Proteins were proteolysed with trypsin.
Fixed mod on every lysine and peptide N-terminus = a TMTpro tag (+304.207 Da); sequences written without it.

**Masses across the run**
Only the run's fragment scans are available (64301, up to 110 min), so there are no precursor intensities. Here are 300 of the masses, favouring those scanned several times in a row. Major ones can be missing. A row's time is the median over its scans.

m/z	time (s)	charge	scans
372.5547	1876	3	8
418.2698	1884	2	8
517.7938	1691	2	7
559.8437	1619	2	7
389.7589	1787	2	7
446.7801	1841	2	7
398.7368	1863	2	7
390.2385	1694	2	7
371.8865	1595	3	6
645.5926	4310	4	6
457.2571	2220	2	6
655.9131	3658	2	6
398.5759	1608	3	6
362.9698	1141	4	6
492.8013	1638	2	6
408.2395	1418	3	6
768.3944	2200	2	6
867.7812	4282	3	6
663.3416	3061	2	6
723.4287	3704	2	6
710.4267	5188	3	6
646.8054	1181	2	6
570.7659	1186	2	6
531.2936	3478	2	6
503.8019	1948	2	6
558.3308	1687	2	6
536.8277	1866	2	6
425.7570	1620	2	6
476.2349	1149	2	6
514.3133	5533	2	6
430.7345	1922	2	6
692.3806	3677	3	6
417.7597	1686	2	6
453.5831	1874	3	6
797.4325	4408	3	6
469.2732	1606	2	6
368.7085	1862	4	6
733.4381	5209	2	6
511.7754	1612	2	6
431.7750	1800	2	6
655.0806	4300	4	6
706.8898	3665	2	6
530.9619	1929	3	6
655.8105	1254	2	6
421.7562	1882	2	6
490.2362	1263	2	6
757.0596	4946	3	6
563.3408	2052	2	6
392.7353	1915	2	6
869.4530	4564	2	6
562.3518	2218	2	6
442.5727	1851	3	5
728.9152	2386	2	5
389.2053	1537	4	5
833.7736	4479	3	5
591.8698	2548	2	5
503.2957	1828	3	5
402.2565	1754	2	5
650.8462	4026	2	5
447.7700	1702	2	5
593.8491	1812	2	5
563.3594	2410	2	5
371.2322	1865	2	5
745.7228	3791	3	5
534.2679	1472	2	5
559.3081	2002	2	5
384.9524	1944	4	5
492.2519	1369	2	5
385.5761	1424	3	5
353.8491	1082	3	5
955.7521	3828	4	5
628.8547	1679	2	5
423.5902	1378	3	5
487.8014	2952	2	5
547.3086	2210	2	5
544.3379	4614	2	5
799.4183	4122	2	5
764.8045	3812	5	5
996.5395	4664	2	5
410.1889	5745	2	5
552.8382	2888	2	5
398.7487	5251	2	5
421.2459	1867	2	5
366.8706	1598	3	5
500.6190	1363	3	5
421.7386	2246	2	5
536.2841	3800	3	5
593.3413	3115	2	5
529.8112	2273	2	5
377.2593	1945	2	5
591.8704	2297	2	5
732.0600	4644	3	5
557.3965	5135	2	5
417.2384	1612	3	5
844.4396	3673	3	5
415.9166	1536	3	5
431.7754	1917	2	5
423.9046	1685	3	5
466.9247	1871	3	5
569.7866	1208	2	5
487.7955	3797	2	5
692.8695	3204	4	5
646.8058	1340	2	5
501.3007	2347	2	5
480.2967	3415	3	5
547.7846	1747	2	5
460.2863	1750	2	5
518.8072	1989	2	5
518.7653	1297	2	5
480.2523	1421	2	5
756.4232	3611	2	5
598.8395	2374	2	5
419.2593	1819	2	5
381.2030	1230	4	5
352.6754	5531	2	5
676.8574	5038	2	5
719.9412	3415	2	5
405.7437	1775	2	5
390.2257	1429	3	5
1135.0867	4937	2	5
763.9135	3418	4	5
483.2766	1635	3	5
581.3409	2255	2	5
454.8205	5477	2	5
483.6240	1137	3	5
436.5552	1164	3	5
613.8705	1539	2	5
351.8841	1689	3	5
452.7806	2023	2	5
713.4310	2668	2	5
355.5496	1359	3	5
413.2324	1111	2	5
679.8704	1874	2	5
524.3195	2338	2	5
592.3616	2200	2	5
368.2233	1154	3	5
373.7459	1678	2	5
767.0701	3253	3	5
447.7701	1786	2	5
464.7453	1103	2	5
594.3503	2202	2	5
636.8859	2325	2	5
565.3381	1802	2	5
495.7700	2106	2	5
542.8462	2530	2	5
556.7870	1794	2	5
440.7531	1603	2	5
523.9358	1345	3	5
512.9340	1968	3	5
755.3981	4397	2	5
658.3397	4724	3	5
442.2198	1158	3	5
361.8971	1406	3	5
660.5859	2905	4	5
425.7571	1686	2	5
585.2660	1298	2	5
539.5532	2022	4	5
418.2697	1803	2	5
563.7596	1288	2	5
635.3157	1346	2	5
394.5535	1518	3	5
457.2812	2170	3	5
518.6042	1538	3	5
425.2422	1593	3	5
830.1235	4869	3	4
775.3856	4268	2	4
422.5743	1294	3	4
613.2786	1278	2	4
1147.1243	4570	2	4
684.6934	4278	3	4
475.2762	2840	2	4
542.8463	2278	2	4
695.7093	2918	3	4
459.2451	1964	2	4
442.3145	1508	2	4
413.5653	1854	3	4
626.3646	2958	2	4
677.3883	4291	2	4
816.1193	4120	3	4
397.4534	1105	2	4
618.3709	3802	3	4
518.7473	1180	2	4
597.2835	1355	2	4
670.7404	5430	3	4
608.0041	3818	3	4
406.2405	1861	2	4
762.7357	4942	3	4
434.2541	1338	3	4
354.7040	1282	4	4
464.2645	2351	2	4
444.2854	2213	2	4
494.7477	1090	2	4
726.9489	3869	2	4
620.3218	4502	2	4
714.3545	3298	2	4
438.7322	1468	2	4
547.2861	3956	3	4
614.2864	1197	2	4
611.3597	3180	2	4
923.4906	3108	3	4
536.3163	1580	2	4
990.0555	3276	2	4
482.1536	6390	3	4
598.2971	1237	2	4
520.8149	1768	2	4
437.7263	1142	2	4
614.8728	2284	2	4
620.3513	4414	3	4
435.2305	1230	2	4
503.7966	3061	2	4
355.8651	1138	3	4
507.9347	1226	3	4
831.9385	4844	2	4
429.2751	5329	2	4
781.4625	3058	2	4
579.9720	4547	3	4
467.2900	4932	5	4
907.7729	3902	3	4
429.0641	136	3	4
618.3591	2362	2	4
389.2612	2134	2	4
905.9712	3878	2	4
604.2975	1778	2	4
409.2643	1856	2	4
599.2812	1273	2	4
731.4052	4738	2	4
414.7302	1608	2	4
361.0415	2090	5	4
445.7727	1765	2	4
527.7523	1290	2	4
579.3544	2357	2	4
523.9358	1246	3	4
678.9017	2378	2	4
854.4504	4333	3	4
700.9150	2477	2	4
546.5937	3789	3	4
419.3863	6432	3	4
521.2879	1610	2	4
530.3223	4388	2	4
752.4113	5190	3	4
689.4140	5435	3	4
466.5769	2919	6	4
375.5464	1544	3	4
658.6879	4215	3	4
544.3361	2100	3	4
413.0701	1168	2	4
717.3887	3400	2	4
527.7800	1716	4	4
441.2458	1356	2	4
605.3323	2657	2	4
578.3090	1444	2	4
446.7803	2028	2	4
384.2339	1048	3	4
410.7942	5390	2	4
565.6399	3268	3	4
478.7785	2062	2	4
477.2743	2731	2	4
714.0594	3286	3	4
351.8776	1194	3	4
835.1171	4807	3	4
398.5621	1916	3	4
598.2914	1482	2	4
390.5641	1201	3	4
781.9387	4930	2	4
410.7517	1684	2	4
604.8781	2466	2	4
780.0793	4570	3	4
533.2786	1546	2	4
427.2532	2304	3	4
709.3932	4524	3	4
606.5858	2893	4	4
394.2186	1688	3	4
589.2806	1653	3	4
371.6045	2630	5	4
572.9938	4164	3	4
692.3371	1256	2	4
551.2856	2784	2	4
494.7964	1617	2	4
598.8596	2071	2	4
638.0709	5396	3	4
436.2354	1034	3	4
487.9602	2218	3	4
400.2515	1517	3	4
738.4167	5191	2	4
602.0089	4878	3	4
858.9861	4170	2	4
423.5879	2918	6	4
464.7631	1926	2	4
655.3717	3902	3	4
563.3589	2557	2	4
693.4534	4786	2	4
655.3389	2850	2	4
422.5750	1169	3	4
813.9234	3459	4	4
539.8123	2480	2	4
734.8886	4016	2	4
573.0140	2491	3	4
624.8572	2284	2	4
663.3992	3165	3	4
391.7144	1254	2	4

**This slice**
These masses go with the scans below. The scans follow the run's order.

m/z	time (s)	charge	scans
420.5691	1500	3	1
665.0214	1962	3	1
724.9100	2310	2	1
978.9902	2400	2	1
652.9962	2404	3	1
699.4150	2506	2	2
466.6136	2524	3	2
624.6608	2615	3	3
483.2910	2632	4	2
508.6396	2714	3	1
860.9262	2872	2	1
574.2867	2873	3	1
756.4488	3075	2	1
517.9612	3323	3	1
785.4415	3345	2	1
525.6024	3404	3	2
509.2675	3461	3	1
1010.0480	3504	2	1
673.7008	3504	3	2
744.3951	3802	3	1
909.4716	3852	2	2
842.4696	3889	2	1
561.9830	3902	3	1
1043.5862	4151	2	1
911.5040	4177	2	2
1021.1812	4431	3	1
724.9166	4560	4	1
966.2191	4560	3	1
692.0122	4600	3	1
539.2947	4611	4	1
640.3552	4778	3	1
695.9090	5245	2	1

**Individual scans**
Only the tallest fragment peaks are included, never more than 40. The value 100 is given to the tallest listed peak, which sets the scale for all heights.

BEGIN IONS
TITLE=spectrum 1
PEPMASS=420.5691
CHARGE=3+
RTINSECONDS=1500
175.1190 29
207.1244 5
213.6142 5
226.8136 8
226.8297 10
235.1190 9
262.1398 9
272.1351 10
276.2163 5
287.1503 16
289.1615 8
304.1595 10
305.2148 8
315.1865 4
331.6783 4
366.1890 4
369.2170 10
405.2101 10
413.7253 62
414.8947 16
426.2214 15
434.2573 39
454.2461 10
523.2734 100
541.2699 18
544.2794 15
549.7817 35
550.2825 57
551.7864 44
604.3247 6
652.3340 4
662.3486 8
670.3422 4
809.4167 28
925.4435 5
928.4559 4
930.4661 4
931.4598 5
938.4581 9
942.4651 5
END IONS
Peak labels: 175.1190 -> y1 | 289.1615 -> y2 | 426.2214 -> y3 | 213.6142 -> y3++ | 523.2734 -> y4 | 262.1398 -> y4++ | 413.7253 -> y6++ | 434.2573 -> b1 | 369.2170 -> b3++ | 272.1351 -> y2-NH3 | 662.3486 -> y5-NH3 | 331.6783 -> y5-NH3++ | 809.4167 -> y6-NH3 | 405.2101 -> y6-NH3++ | 414.8947 -> precursor-NH3+++ | 207.1244 -> internal PH-CO | 235.1190 -> internal PH | 305.2148 -> tag ion
Peptide call: EFRPHNR (0.98)

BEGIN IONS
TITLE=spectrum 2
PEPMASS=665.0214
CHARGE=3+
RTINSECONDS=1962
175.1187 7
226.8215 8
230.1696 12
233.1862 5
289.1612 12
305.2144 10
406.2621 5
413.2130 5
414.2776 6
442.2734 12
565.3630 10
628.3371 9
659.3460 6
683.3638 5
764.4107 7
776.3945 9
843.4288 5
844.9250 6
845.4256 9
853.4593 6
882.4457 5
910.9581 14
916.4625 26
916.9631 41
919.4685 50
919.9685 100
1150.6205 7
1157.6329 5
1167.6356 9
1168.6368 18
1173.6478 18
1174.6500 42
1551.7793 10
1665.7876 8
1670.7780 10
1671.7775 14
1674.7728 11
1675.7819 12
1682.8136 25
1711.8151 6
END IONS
Peak labels: 175.1187 -> y1 | 289.1612 -> y2 | 1150.6205 -> y6 | 683.3638 -> y8++ | 1551.7793 -> y10 | 776.3945 -> y10++ | 442.2734 -> b1 | 628.3371 -> b3 | 843.4288 -> b5 | 413.2130 -> b5-H2O++ | 414.2776 -> a1 | 659.3460 -> precursor-NH3+++ | 305.2144 -> tag ion
Peptide call: HGESQWNKENR (0.99)

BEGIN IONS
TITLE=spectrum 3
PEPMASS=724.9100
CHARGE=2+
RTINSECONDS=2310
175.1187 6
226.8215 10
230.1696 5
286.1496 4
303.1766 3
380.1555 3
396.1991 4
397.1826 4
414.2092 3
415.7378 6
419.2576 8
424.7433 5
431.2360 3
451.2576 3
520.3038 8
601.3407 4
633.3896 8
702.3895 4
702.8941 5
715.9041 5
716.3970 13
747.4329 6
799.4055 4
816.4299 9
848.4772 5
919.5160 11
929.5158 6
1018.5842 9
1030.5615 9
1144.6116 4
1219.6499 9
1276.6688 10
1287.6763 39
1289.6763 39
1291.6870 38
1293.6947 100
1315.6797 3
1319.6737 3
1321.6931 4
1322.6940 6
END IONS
Peak labels: 175.1187 -> y1 | 303.1766 -> y2 | 431.2360 -> y3 | 601.3407 -> y5 | 702.3895 -> y6 | 816.4299 -> y7 | 929.5158 -> y8 | 1030.5615 -> y9 | 419.2576 -> b1 | 520.3038 -> b2 | 633.3896 -> b3 | 747.4329 -> b4 | 848.4772 -> b5 | 919.5160 -> b6 | 1018.5842 -> b7 | 286.1496 -> y2-NH3 | 414.2092 -> y3-NH3 | 799.4055 -> y7-NH3 | 715.9041 -> precursor-H2O++ | 716.3970 -> precursor-NH3++
Peptide call: NTINTAVQQR (0.99)

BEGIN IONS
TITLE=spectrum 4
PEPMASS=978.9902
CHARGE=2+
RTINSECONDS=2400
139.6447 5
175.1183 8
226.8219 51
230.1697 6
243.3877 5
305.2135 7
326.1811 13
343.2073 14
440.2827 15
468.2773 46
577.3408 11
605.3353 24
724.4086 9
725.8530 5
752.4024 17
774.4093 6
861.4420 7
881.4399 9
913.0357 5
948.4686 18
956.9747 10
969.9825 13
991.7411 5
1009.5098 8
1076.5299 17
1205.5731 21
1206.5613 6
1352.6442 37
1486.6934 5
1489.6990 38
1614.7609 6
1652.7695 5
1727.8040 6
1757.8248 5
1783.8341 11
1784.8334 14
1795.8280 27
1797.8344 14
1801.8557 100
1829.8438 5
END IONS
Peak labels: 175.1183 -> y1 | 343.2073 -> y3 | 774.4093 -> y7 | 861.4420 -> y8 | 948.4686 -> y9 | 1076.5299 -> y10 | 1205.5731 -> y11 | 1352.6442 -> y12 | 1489.6990 -> y13 | 468.2773 -> b1 | 605.3353 -> b2 | 752.4024 -> b3 | 881.4399 -> b4 | 1009.5098 -> b5 | 1486.6934 -> b10 | 1614.7609 -> b11 | 326.1811 -> y3-NH3 | 440.2827 -> a1 | 577.3408 -> a2 | 724.4086 -> a3 | 969.9825 -> precursor-H2O++ | 305.2135 -> tag ion
Peptide call: YHFEQSSTTTQPAR (0.99)

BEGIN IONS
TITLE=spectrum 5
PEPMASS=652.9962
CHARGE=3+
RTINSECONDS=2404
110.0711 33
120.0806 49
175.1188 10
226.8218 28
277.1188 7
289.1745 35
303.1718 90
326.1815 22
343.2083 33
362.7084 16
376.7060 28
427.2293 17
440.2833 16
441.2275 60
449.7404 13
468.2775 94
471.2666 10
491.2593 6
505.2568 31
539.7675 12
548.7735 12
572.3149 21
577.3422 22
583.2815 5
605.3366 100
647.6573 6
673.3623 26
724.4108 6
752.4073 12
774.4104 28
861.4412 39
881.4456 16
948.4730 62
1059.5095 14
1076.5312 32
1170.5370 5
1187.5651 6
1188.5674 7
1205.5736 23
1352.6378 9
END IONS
Same neutral mass as scan 4, in a different charge state and at about the same time. Shared peaks include scan 4's y1, y3, y7, y8, y9, y10, y11 and y12.
Peak labels: 175.1188 -> y1 | 343.2083 -> y3 | 471.2666 -> y4 | 572.3149 -> y5 | 673.3623 -> y6 | 774.4104 -> y7 | 861.4412 -> y8 | 948.4730 -> y9 | 1076.5312 -> y10 | 1205.5736 -> y11 | 1352.6378 -> y12 | 468.2775 -> b1 | 605.3366 -> b2 | 303.1718 -> b2++ | 752.4073 -> b3 | 376.7060 -> b3++ | 881.4456 -> b4 | 441.2275 -> b4++ | 505.2568 -> b5++ | 548.7735 -> b6++ | 326.1815 -> y3-NH3 | 1059.5095 -> y10-NH3 | 1187.5651 -> y11-H2O | 539.7675 -> b6-H2O++ | 583.2815 -> b7-H2O++ | 440.2833 -> a1 | 577.3422 -> a2 | 724.4108 -> a3 | 277.1188 -> internal FE | 110.0711 -> H immonium | 120.0806 -> F immonium | 1188.5674 -> y11-H2O 13C
Peptide call: YHFEQSSTTTQPAR (0.99)

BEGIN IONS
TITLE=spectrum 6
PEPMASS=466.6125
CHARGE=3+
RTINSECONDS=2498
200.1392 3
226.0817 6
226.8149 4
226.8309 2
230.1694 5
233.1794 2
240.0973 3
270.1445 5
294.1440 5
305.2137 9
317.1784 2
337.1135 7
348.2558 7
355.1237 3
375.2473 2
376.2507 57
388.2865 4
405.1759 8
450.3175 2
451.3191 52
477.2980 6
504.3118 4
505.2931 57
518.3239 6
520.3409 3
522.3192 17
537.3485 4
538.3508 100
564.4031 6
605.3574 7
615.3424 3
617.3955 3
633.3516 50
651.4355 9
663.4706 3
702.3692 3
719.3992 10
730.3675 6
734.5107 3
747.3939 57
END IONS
Peak labels: 451.3191 -> y1 | 538.3508 -> y2 | 651.4355 -> y3 | 376.2507 -> b1 | 505.2931 -> b2 | 633.3516 -> b3 | 747.3939 -> b4 | 520.3409 -> y2-H2O | 615.3424 -> b3-H2O | 730.3675 -> b4-NH3 | 348.2558 -> a1 | 477.2980 -> a2 | 605.3574 -> a3 | 719.3992 -> a4 | 305.2137 -> tag ion
Peptide call: AEQNLSK (0.99)

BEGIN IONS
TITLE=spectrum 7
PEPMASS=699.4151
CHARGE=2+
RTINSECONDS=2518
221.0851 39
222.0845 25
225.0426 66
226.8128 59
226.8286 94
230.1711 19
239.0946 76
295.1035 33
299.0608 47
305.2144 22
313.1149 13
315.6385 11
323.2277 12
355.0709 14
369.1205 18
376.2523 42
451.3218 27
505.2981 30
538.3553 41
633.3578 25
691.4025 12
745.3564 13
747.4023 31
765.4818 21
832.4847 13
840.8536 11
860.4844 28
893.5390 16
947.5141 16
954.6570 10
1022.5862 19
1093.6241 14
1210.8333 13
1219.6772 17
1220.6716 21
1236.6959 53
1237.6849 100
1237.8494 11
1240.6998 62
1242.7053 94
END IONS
Same neutral mass as scan 6, in a different charge state and at about the same time. Shared peaks include that scan's b1, b2, b3, b4, y1 and y2.
Peak labels: 451.3218 -> y1 | 538.3553 -> y2 | 765.4818 -> y4 | 893.5390 -> y5 | 1022.5862 -> y6 | 376.2523 -> b1 | 505.2981 -> b2 | 633.3578 -> b3 | 747.4023 -> b4 | 860.4844 -> b5 | 947.5141 -> b6 | 832.4847 -> a5 | 305.2144 -> tag ion
Peptide call: AEQNLSK (0.99)

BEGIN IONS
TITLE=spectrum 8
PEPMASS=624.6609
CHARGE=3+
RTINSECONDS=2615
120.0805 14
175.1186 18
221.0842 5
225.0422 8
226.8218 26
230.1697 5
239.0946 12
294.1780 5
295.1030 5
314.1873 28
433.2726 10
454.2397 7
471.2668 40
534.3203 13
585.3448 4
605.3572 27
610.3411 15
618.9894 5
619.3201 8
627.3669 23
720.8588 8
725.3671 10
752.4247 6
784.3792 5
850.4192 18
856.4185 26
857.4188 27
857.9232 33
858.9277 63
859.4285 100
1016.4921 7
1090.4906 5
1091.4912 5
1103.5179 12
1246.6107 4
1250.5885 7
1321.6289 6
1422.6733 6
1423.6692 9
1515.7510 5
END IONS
Peak labels: 175.1186 -> y1 | 471.2668 -> y4 | 627.3669 -> y5 | 314.1873 -> y5++ | 433.2726 -> b1 | 534.3203 -> b2 | 605.3572 -> b3 | 752.4247 -> b4 | 454.2397 -> y4-NH3 | 610.3411 -> y5-NH3 | 725.3671 -> y6-NH3 | 1016.4921 -> y8-NH3 | 1103.5179 -> y9-NH3 | 1250.5885 -> y10-NH3 | 1321.6289 -> y11-NH3 | 1422.6733 -> y12-NH3 | 618.9894 -> precursor-NH3+++ | 120.0805 -> F immonium | 619.3201 -> precursor-NH3+++ 13C | 1423.6692 -> y12-NH3 13C
Peptide call: QTAFSQYDRPQAR (0.99)

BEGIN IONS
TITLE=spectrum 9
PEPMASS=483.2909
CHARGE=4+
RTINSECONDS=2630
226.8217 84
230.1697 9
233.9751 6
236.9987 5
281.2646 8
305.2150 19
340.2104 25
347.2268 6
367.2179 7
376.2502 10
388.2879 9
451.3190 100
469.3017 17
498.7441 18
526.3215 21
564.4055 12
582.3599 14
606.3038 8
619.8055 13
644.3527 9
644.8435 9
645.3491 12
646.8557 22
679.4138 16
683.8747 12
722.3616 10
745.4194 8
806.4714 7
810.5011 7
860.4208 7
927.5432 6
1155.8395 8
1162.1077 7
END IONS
Peak labels: 451.3190 -> y1 | 564.4055 -> y2 | 347.2268 -> y3++ | 376.2502 -> b1 | 469.3017 -> b3++ | 526.3215 -> b4++ | 683.8747 -> b7++ | 305.2150 -> tag ion
Peptide call: AEKNEGEIK (0.99)

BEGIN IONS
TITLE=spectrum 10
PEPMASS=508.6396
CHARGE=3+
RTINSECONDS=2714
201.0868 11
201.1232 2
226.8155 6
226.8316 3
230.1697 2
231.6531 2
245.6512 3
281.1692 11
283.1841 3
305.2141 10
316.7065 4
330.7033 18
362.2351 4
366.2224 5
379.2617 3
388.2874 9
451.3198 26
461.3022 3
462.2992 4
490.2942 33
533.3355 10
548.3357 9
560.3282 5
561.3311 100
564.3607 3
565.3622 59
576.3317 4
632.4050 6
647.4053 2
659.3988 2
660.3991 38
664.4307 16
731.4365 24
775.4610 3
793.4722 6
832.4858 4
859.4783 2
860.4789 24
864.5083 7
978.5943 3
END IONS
Peak labels: 451.3198 -> y1 | 565.3622 -> y2 | 283.1841 -> y2++ | 664.4307 -> y3 | 793.4722 -> y4 | 864.5083 -> y5 | 362.2351 -> b1 | 490.2942 -> b2 | 561.3311 -> b3 | 660.3991 -> b4 | 731.4365 -> b5 | 860.4789 -> b6 | 548.3357 -> y2-NH3 | 647.4053 -> y3-NH3 | 775.4610 -> y4-H2O | 462.2992 -> a2 | 533.3355 -> a3 | 632.4050 -> a4 | 832.4858 -> a6 | 201.0868 -> internal AE | 305.2141 -> tag ion
Peptide call: GQAVAEVNK (0.99)

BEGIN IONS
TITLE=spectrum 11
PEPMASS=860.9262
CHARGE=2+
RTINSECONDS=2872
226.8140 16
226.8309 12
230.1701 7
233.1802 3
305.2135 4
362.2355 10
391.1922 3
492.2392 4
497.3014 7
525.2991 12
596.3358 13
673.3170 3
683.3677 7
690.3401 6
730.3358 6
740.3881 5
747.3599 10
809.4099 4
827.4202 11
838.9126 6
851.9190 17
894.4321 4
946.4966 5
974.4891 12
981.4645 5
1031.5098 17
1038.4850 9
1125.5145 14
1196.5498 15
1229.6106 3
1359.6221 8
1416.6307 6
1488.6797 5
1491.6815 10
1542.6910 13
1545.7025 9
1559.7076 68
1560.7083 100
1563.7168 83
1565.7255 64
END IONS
Peak labels: 391.1922 -> y3 | 492.2392 -> y4 | 690.3401 -> y6 | 747.3599 -> y7 | 894.4321 -> y8 | 981.4645 -> y9 | 1038.4850 -> y10 | 1125.5145 -> y11 | 1196.5498 -> y12 | 1359.6221 -> y13 | 362.2355 -> b1 | 525.2991 -> b2 | 596.3358 -> b3 | 683.3677 -> b4 | 740.3881 -> b5 | 827.4202 -> b6 | 974.4891 -> b7 | 1031.5098 -> b8 | 1229.6106 -> b10 | 673.3170 -> y6-NH3 | 730.3358 -> y7-NH3 | 809.4099 -> b6-H2O | 497.3014 -> a2 | 946.4966 -> a7 | 851.9190 -> precursor-H2O++ | 305.2135 -> tag ion
Peptide call: GYASGSFGPTTSER (0.99)

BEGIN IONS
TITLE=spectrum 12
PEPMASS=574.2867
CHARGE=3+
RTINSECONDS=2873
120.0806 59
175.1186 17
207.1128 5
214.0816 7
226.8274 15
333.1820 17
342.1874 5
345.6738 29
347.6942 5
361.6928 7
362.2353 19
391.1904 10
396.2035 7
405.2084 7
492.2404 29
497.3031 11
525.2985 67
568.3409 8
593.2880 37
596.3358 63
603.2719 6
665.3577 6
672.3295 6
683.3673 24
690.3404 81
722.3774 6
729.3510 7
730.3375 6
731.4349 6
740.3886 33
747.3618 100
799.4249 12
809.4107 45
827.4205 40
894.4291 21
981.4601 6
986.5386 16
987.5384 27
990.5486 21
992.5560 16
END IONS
The same neutral mass as scan 11, at another charge and at about the same time. Shared peaks include scan 11's b5, b6, y3, y4, y6, y7, y8 and y9.
Peak labels: 175.1186 -> y1 | 391.1904 -> y3 | 492.2404 -> y4 | 593.2880 -> y5 | 690.3404 -> y6 | 345.6738 -> y6++ | 747.3618 -> y7 | 894.4291 -> y8 | 981.4601 -> y9 | 362.2353 -> b1 | 525.2985 -> b2 | 596.3358 -> b3 | 683.3673 -> b4 | 740.3886 -> b5 | 827.4205 -> b6 | 672.3295 -> y6-H2O | 729.3510 -> y7-H2O | 730.3375 -> y7-NH3 | 665.3577 -> b4-H2O | 722.3774 -> b5-H2O | 809.4107 -> b6-H2O | 497.3031 -> a2 | 568.3409 -> a3 | 799.4249 -> a6 | 120.0806 -> F immonium
Peptide call: GYASGSFGPTTSER (0.99)

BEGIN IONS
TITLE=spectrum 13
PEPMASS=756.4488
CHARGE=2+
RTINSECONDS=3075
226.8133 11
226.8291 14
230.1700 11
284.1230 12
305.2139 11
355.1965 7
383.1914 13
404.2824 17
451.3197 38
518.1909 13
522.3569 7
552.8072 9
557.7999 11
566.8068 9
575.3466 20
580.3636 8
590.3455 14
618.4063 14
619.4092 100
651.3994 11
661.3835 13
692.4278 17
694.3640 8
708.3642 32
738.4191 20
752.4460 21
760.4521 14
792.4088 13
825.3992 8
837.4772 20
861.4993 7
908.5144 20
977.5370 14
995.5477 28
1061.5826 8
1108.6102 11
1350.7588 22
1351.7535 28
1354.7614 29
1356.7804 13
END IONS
Peak labels: 451.3197 -> y1 | 580.3636 -> y2 | 651.3994 -> y3 | 752.4460 -> y4 | 1108.6102 -> y8 | 404.2824 -> b1 | 590.3455 -> b3 | 661.3835 -> b4 | 760.4521 -> b5 | 861.4993 -> b6 | 1061.5826 -> b8 | 305.2139 -> tag ion
Peptide call: VGEAVTAEK (0.99)

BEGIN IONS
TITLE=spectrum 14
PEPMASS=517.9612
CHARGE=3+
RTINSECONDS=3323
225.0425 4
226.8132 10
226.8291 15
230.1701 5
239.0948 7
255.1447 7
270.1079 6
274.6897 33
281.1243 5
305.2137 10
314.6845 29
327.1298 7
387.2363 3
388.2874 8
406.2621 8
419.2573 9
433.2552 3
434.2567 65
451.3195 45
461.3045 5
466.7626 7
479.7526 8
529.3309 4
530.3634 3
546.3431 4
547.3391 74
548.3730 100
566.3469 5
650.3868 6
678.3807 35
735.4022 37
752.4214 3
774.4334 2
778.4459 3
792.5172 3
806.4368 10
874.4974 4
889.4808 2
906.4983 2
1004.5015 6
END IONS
Peak labels: 451.3195 -> y1 | 548.3730 -> y2 | 274.6897 -> y2++ | 874.4974 -> y6 | 434.2567 -> b1 | 547.3391 -> b2 | 678.3807 -> b3 | 735.4022 -> b4 | 806.4368 -> b5 | 1004.5015 -> b7 | 530.3634 -> y2-H2O | 314.6845 -> y3-NH3++ | 529.3309 -> b2-H2O | 889.4808 -> b6-H2O | 406.2621 -> a1 | 650.3868 -> a3 | 778.4459 -> a5 | 270.1079 -> internal ATD(-h2o) | 327.1298 -> internal GATD(-h2o) | 305.2137 -> tag ion
Peptide call: EIMGATD(-h2o)PK (0.50); else EIMGAT(-h2o)DPK (0.40)
Same sequence; the site is what is uncertain.

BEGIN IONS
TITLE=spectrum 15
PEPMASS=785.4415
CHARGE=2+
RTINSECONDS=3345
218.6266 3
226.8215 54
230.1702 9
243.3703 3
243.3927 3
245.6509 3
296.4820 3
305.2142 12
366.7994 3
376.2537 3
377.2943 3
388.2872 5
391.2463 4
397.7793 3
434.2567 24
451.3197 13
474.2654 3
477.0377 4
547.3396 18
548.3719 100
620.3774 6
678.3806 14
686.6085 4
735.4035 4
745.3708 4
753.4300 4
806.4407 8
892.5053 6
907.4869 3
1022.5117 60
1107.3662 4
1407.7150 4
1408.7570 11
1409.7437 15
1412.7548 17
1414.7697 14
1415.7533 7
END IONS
Peak labels: 451.3197 -> y1 | 548.3719 -> y2 | 892.5053 -> y6 | 434.2567 -> b1 | 547.3396 -> b2 | 678.3806 -> b3 | 735.4035 -> b4 | 806.4407 -> b5 | 907.4869 -> b6 | 1022.5117 -> b7 | 305.2142 -> tag ion
Peptide call: EIMGATDPK (0.99)

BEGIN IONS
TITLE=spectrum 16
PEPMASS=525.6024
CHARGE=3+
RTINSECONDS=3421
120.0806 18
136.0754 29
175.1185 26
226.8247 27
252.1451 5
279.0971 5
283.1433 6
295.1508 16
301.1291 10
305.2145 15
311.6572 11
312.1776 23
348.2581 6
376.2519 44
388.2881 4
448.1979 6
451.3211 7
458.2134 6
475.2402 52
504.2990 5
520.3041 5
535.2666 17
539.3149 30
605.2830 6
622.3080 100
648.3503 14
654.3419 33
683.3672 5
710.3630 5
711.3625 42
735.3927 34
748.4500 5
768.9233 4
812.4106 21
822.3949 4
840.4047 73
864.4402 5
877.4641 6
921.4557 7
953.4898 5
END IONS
Peak labels: 175.1185 -> y1 | 312.1776 -> y2 | 475.2402 -> y3 | 622.3080 -> y4 | 311.6572 -> y4++ | 735.3927 -> y5 | 864.4402 -> y6 | 921.4557 -> y7 | 376.2519 -> b1 | 539.3149 -> b2 | 654.3419 -> b3 | 711.3625 -> b4 | 840.4047 -> b5 | 953.4898 -> b6 | 295.1508 -> y2-NH3 | 458.2134 -> y3-NH3 | 605.2830 -> y4-NH3 | 822.3949 -> b5-H2O | 348.2581 -> a1 | 683.3672 -> a4 | 812.4106 -> a5 | 279.0971 -> internal YD | 301.1291 -> internal YH | 448.1979 -> internal FYH | 120.0806 -> F immonium | 136.0754 -> Y immonium | 305.2145 -> tag ion
Peptide call: AYDGEIFYHR (0.99)

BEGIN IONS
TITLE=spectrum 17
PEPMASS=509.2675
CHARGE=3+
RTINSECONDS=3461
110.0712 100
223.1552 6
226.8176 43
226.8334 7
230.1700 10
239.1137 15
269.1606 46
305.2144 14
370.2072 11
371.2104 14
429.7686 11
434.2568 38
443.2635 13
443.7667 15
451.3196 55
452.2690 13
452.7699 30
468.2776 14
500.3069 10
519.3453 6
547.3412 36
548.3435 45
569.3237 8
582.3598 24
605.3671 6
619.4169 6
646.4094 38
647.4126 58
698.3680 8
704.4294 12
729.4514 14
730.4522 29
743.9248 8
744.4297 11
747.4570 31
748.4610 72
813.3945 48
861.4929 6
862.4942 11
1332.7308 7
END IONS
Peak labels: 451.3196 -> y1 | 582.3598 -> y2 | 468.2776 -> b1 | 569.3237 -> b2 | 698.3680 -> b3 | 813.3945 -> b4 | 305.2144 -> tag ion
Peptide call: YTEDMMK (0.99)

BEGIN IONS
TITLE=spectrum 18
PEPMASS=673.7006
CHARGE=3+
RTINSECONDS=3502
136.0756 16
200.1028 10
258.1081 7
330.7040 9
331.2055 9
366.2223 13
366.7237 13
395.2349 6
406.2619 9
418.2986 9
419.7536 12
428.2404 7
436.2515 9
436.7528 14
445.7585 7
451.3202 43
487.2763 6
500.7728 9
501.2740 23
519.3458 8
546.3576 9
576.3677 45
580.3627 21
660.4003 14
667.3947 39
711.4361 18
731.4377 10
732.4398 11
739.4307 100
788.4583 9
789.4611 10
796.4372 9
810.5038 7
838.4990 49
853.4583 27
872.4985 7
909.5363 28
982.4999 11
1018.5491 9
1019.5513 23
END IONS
Peak labels: 451.3202 -> y1 | 580.3627 -> y2 | 667.3947 -> y3 | 796.4372 -> y4 | 853.4583 -> y5 | 982.4999 -> y6 | 406.2619 -> b1 | 519.3458 -> b2 | 576.3677 -> b3 | 739.4307 -> b4 | 838.4990 -> b5 | 909.5363 -> b6 | 711.4361 -> a4 | 810.5038 -> a5 | 200.1028 -> internal AQ | 258.1081 -> internal QE | 136.0756 -> Y immonium
Peptide call: TLGYVAQEGESEK (0.99)

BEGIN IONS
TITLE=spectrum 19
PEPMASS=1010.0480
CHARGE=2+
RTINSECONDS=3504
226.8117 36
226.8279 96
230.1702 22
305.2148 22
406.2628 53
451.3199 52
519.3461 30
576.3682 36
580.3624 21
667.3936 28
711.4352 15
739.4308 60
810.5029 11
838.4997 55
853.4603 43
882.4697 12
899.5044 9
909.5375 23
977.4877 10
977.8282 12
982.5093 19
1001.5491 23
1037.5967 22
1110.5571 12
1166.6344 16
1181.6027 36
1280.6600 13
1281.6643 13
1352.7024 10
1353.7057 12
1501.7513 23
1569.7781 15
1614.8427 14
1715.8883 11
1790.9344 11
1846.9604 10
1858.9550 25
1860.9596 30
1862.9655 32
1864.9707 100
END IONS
The same neutral mass as scan 18, in a different charge state and at about the same time. Shared peaks include that scan's b4, b5, b6, y1, y2, y3, y5 and y6.
Peak labels: 451.3199 -> y1 | 580.3624 -> y2 | 667.3936 -> y3 | 853.4603 -> y5 | 982.5093 -> y6 | 1110.5571 -> y7 | 1181.6027 -> y8 | 1280.6600 -> y9 | 406.2628 -> b1 | 519.3461 -> b2 | 576.3682 -> b3 | 739.4308 -> b4 | 838.4997 -> b5 | 909.5375 -> b6 | 1037.5967 -> b7 | 1166.6344 -> b8 | 1352.7024 -> b10 | 711.4352 -> a4 | 810.5029 -> a5 | 305.2148 -> tag ion | 1281.6643 -> y9 13C | 1353.7057 -> b10 13C
Peptide call: TLGYVAQEGESEK (0.99)

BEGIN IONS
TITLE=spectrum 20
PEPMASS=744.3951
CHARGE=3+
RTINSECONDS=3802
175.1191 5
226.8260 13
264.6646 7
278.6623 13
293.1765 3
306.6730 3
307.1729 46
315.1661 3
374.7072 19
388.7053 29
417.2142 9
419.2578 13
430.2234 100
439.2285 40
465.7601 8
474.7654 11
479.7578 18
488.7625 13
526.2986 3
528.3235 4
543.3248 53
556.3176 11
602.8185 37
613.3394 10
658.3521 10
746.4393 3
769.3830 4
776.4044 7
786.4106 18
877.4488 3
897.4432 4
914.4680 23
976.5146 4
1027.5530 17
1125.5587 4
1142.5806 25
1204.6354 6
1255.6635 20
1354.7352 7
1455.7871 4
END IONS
Peak labels: 175.1191 -> y1 | 543.3248 -> y5 | 658.3521 -> y6 | 786.4106 -> y7 | 914.4680 -> y8 | 1027.5530 -> y9 | 1142.5806 -> y10 | 1255.6635 -> y11 | 1354.7352 -> y12 | 1455.7871 -> y13 | 419.2578 -> b1 | 556.3176 -> b2 | 278.6623 -> b2++ | 613.3394 -> b3 | 307.1729 -> b3++ | 776.4044 -> b4 | 388.7053 -> b4++ | 877.4488 -> b5 | 439.2285 -> b5++ | 976.5146 -> b6 | 488.7625 -> b6++ | 1204.6354 -> b8 | 602.8185 -> b8++ | 526.2986 -> y5-NH3 | 769.3830 -> y7-NH3 | 897.4432 -> y8-NH3 | 1125.5587 -> y10-NH3 | 430.2234 -> b5-H2O++ | 479.7578 -> b6-H2O++ | 528.3235 -> a2
Peptide call: NHGYTVLDIQQDGPTIR (0.99)

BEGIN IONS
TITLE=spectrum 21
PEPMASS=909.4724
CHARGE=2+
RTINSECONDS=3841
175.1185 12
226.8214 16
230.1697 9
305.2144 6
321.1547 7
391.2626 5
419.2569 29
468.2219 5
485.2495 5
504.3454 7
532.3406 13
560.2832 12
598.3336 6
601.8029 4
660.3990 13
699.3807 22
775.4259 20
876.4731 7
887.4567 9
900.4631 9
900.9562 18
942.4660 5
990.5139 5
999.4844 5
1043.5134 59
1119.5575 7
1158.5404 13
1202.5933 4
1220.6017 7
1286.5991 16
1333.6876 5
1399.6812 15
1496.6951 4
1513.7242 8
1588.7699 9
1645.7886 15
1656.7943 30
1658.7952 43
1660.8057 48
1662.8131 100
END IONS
Peak labels: 175.1185 -> y1 | 485.2495 -> y3 | 598.3336 -> y4 | 699.3807 -> y5 | 942.4660 -> y7 | 1043.5134 -> y8 | 1158.5404 -> y9 | 1286.5991 -> y10 | 1399.6812 -> y11 | 419.2569 -> b1 | 532.3406 -> b2 | 660.3990 -> b3 | 775.4259 -> b4 | 876.4731 -> b5 | 990.5139 -> b6 | 1119.5575 -> b7 | 1220.6017 -> b8 | 1333.6876 -> b9 | 321.1547 -> y2-NH3 | 468.2219 -> y3-NH3 | 1202.5933 -> b8-H2O | 391.2626 -> a1 | 504.3454 -> a2 | 900.4631 -> precursor-H2O++ | 900.9562 -> precursor-NH3++ | 305.2144 -> tag ion
Peptide call: NIQDTNETLFYR (0.99)

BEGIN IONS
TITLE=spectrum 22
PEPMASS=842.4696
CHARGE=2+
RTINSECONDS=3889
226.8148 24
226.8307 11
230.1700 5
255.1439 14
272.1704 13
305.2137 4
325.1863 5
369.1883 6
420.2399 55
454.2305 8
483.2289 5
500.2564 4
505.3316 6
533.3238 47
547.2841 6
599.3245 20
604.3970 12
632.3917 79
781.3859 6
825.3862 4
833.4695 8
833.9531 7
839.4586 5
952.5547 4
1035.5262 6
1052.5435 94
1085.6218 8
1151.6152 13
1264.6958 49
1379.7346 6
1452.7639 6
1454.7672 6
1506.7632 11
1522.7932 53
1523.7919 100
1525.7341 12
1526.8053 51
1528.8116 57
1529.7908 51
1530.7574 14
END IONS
Peak labels: 272.1704 -> y2 | 500.2564 -> y4 | 599.3245 -> y5 | 1052.5435 -> y9 | 1151.6152 -> y10 | 1264.6958 -> y11 | 420.2399 -> b1 | 533.3238 -> b2 | 632.3917 -> b3 | 1085.6218 -> b7 | 255.1439 -> y2-NH3 | 369.1883 -> y3-NH3 | 483.2289 -> y4-NH3 | 825.3862 -> y7-NH3 | 1035.5262 -> y9-NH3 | 505.3316 -> a2 | 604.3970 -> a3 | 833.4695 -> precursor-H2O++ | 833.9531 -> precursor-NH3++ | 325.1863 -> internal PLN | 454.2305 -> internal PLNE | 305.2137 -> tag ion
Peptide call: DLVPLNEVNNPR (0.99)

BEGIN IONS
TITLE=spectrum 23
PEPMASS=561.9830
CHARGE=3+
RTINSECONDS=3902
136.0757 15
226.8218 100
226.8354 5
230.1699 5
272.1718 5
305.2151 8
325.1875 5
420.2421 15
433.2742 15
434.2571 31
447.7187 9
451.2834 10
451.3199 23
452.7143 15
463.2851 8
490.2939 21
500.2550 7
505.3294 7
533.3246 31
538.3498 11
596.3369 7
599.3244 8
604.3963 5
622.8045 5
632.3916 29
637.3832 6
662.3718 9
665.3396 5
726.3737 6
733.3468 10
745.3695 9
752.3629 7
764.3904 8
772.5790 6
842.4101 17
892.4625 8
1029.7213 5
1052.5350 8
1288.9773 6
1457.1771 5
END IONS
The same neutral mass as scan 22, in a different charge state and at about the same time. The peaks in common include scan 22's b1, b2, b3, y2, y4, y5 and y9.
Peak labels: 272.1718 -> y2 | 500.2550 -> y4 | 599.3244 -> y5 | 842.4101 -> y7 | 1052.5350 -> y9 | 420.2421 -> b1 | 533.3246 -> b2 | 632.3916 -> b3 | 505.3294 -> a2 | 604.3963 -> a3 | 325.1875 -> internal PLN | 305.2151 -> tag ion
Peptide call: DLVPLNEVNNPR (0.99)

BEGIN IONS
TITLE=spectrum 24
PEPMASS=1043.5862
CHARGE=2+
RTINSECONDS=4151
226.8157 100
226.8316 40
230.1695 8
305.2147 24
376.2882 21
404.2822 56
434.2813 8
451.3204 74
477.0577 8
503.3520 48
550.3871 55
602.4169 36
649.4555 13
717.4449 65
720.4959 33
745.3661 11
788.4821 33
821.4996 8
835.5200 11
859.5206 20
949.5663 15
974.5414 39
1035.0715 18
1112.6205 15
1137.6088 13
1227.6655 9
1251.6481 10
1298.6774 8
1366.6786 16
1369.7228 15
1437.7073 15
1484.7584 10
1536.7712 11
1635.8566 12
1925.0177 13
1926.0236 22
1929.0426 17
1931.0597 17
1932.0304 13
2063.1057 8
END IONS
Peak labels: 451.3204 -> y1 | 550.3871 -> y2 | 649.4555 -> y3 | 720.4959 -> y4 | 835.5200 -> y5 | 949.5663 -> y6 | 1112.6205 -> y7 | 1227.6655 -> y8 | 1298.6774 -> y9 | 1369.7228 -> y10 | 1484.7584 -> y11 | 404.2822 -> b1 | 503.3520 -> b2 | 602.4169 -> b3 | 717.4449 -> b4 | 788.4821 -> b5 | 859.5206 -> b6 | 974.5414 -> b7 | 1137.6088 -> b8 | 1251.6481 -> b9 | 1366.6786 -> b10 | 1437.7073 -> b11 | 1536.7712 -> b12 | 1635.8566 -> b13 | 376.2882 -> a1 | 1035.0715 -> precursor-NH3++ | 305.2147 -> tag ion
Peptide call: VVVDAADYNDAVVK (0.99)

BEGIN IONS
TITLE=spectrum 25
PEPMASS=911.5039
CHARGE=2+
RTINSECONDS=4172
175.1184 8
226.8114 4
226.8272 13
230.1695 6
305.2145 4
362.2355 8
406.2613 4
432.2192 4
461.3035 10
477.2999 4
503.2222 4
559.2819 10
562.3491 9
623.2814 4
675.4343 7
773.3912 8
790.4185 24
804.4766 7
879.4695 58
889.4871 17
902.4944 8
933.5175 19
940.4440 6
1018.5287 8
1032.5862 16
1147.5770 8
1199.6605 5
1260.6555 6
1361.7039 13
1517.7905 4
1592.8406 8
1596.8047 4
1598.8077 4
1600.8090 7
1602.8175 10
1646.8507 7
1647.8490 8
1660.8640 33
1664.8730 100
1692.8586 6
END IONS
Peak labels: 175.1184 -> y1 | 790.4185 -> y7 | 889.4871 -> y8 | 1018.5287 -> y9 | 1147.5770 -> y10 | 1260.6555 -> y11 | 1361.7039 -> y12 | 362.2355 -> b1 | 461.3035 -> b2 | 562.3491 -> b3 | 675.4343 -> b4 | 804.4766 -> b5 | 933.5175 -> b6 | 1032.5862 -> b7 | 773.3912 -> y7-NH3 | 902.4944 -> precursor-H2O++ | 503.2222 -> internal PGGYQ | 305.2145 -> tag ion
Peptide call: GVTLEEVPGGYQLR (0.99)

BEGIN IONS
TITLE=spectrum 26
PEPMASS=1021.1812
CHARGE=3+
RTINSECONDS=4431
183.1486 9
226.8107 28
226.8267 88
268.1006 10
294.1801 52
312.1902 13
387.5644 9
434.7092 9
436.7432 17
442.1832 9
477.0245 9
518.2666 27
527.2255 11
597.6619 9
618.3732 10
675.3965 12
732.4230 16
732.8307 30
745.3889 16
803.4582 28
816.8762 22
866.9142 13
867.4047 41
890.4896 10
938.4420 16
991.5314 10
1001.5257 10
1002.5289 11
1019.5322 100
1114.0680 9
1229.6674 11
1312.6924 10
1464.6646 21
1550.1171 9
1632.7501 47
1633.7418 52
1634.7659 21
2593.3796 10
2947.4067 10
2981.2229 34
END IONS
Peak labels: 518.2666 -> y5 | 867.4047 -> y8 | 938.4420 -> y9 | 1464.6646 -> y13 | 732.8307 -> y13++ | 1632.7501 -> y15 | 816.8762 -> y15++ | 618.3732 -> b3 | 675.3965 -> b4 | 732.4230 -> b5 | 803.4582 -> b6 | 890.4896 -> b7 | 1019.5322 -> b8 | 1229.6674 -> b10 | 1001.5257 -> b8-H2O | 1312.6924 -> b11-H2O | 991.5314 -> a8 | 294.1801 -> internal PLT-H2O | 312.1902 -> internal PLT | 527.2255 -> internal PWNE | 1002.5289 -> b8-H2O 13C | 1633.7418 -> y15 13C
Peptide call: AELGGASEPLTVPAPWNEAPHDAQGSR (0.90)

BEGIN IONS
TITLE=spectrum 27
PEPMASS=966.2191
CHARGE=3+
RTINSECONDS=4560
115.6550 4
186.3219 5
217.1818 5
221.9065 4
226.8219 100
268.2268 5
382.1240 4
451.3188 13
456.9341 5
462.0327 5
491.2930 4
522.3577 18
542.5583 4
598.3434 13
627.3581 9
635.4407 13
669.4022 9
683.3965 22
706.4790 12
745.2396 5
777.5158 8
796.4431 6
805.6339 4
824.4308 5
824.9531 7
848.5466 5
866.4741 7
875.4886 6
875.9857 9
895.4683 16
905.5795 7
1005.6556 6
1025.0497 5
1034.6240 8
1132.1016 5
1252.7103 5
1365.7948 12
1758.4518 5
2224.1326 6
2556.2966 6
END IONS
Peak labels: 451.3188 -> y1 | 522.3577 -> y2 | 635.4407 -> y3 | 706.4790 -> y4 | 777.5158 -> y5 | 848.5466 -> y6 | 905.5795 -> y7 | 1034.6240 -> y8 | 491.2930 -> b3++ | 598.3434 -> b5++ | 1252.7103 -> b6 | 1365.7948 -> b7 | 683.3965 -> b7++ | 796.4431 -> b9++ | 824.9531 -> b10++ | 875.4886 -> b11++ | 1025.0497 -> b14++ | 866.4741 -> b11-H2O++ | 875.9857 -> b11++ 13C
Peptide call: KEDVDGLPEGTLEGAAALAK (0.99)

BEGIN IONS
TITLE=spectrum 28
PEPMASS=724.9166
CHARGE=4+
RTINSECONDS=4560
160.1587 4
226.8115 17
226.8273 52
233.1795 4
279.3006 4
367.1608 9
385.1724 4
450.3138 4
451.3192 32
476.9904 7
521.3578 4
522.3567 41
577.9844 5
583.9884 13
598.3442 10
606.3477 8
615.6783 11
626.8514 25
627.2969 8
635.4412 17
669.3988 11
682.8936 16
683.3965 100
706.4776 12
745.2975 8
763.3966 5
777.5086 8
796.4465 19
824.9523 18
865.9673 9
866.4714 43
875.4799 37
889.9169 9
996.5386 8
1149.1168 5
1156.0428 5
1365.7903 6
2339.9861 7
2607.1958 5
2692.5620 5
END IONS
The same neutral mass as scan 27, at another charge and at about the same time. Recurring here: scan 27's b9++, b10++, b11++, y1, y2, y3, y4 and y5.
Peak labels: 451.3192 -> y1 | 522.3567 -> y2 | 635.4412 -> y3 | 706.4776 -> y4 | 777.5086 -> y5 | 598.3442 -> b5++ | 626.8514 -> b6++ | 1365.7903 -> b7 | 683.3965 -> b7++ | 796.4465 -> b9++ | 824.9523 -> b10++ | 875.4799 -> b11++ | 996.5386 -> b13++ | 866.4714 -> b11-H2O++ | 385.1724 -> internal PEGT | 627.2969 -> internal PEGTLE
Peptide call: KEDVDGLPEGTLEGAAALAK (0.99)

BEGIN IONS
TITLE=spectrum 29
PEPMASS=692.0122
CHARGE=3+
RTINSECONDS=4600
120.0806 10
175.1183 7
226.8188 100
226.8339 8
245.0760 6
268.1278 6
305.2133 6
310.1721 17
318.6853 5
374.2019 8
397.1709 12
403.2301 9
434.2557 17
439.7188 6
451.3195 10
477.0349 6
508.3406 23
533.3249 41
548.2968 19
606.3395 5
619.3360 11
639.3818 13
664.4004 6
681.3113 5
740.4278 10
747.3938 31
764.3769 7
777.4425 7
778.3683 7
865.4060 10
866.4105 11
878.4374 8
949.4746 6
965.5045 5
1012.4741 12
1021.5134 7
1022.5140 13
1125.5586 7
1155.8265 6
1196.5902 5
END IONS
Peak labels: 175.1183 -> y1 | 403.2301 -> y3 | 681.3113 -> y5 | 778.3683 -> y6 | 865.4060 -> y7 | 1012.4741 -> y8 | 1125.5586 -> y9 | 1196.5902 -> y10 | 434.2557 -> b1 | 548.2968 -> b2 | 619.3360 -> b3 | 747.3938 -> b4 | 878.4374 -> b5 | 949.4746 -> b6 | 120.0806 -> F immonium | 305.2133 -> tag ion | 866.4105 -> y7 13C
Peptide call: ENAQMALFSPYDVER (0.99)

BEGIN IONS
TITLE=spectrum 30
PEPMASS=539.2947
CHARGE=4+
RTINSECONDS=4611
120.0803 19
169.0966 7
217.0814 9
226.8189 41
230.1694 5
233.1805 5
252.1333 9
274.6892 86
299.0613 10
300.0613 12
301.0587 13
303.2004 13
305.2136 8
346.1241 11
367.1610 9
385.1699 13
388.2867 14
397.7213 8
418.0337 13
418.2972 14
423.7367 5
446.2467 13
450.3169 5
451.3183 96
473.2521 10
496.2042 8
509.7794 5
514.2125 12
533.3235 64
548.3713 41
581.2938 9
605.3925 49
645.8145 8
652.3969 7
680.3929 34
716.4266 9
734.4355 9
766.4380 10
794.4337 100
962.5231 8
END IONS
Peak labels: 451.3183 -> y1 | 548.3713 -> y2 | 274.6892 -> y2++ | 605.3925 -> y3 | 303.2004 -> y3++ | 734.4355 -> y4 | 418.2972 -> b1 | 533.3235 -> b2 | 680.3929 -> b3 | 794.4337 -> b4 | 962.5231 -> b6 | 716.4266 -> y4-H2O | 652.3969 -> a3 | 766.4380 -> a4 | 169.0966 -> internal PA | 217.0814 -> internal TD | 346.1241 -> internal TDE | 385.1699 -> internal PATD | 514.2125 -> internal PATDE | 120.0803 -> F immonium | 305.2136 -> tag ion
Peptide call: LDFNPATDELEGPK (0.99)

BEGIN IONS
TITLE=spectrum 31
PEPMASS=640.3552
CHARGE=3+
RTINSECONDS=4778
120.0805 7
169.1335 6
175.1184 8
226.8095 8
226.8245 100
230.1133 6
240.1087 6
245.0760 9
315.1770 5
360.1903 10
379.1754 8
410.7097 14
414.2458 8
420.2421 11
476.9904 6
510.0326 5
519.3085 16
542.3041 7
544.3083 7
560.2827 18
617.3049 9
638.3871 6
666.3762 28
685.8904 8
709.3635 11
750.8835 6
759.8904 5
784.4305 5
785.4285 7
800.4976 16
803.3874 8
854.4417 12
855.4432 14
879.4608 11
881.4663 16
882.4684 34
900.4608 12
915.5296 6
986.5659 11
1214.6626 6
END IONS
Peak labels: 175.1184 -> y1 | 800.4976 -> y7 | 915.5296 -> y8 | 986.5659 -> y9 | 1214.6626 -> y11 | 685.8904 -> y12++ | 410.7097 -> b4++ | 560.2827 -> b7++ | 617.3049 -> b8++ | 709.3635 -> b10++ | 759.8904 -> b11++ | 803.3874 -> b4-NH3 | 750.8835 -> b11-H2O++
Peptide call: EDRDIADNIATILR (0.99)

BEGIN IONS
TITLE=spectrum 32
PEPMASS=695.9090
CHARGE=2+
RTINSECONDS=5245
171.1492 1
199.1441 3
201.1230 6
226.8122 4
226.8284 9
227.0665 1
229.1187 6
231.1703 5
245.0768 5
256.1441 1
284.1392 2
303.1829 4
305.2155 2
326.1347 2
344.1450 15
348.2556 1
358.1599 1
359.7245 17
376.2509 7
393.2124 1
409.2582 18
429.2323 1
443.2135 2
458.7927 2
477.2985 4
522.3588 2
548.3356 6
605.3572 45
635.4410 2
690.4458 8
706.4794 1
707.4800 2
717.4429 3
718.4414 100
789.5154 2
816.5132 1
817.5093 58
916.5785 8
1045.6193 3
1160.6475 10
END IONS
Peak labels: 231.1703 -> y2 | 376.2509 -> b1 | 477.2985 -> b2 | 548.3356 -> b3 | 605.3572 -> b4 | 718.4414 -> b5 | 817.5093 -> b6 | 916.5785 -> b7 | 1045.6193 -> b8 | 1160.6475 -> b9 | 348.2556 -> a1 | 690.4458 -> a5 | 789.5154 -> a6 | 171.1492 -> internal VV-CO | 199.1441 -> internal VV | 201.1230 -> internal VE-CO | 227.0665 -> internal ED-H2O | 229.1187 -> internal VE | 245.0768 -> internal ED | 326.1347 -> internal VED-H2O | 344.1450 -> internal VED | 358.1599 -> internal EDL | 443.2135 -> internal VVED | 305.2155 -> tag ion
Peptide call: ATAGLVVEDLV (0.99)

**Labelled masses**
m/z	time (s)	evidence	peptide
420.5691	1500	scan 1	EFRPHNR
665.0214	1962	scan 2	HGESQWNKENR
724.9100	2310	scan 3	NTINTAVQQR
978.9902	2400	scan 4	YHFEQSSTTTQPAR
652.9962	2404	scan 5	YHFEQSSTTTQPAR
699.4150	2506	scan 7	AEQNLSK
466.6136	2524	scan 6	AEQNLSK
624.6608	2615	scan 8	QTAFSQYDRPQAR
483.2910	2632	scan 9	AEKNEGEIK
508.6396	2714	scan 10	GQAVAEVNK
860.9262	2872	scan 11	GYASGSFGPTTSER
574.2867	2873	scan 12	GYASGSFGPTTSER
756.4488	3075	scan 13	VGEAVTAEK
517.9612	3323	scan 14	EIMGATD(-h2o)PK (site uncertain)
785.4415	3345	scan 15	EIMGATDPK
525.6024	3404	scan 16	AYDGEIFYHR
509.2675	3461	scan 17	YTEDMMK
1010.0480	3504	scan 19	TLGYVAQEGESEK
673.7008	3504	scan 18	TLGYVAQEGESEK
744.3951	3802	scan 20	NHGYTVLDIQQDGPTIR
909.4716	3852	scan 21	NIQDTNETLFYR
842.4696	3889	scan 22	DLVPLNEVNNPR
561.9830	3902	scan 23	DLVPLNEVNNPR
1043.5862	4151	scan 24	VVVDAADYNDAVVK
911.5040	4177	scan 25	GVTLEEVPGGYQLR
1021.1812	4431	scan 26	AELGGASEPLTVPAPWNEAPHDAQGSR
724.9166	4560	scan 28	KEDVDGLPEGTLEGAAALAK
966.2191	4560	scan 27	KEDVDGLPEGTLEGAAALAK
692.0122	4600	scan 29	ENAQMALFSPYDVER
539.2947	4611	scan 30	LDFNPATDELEGPK
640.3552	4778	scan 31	EDRDIADNIATILR
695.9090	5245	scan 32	ATAGLVVEDLV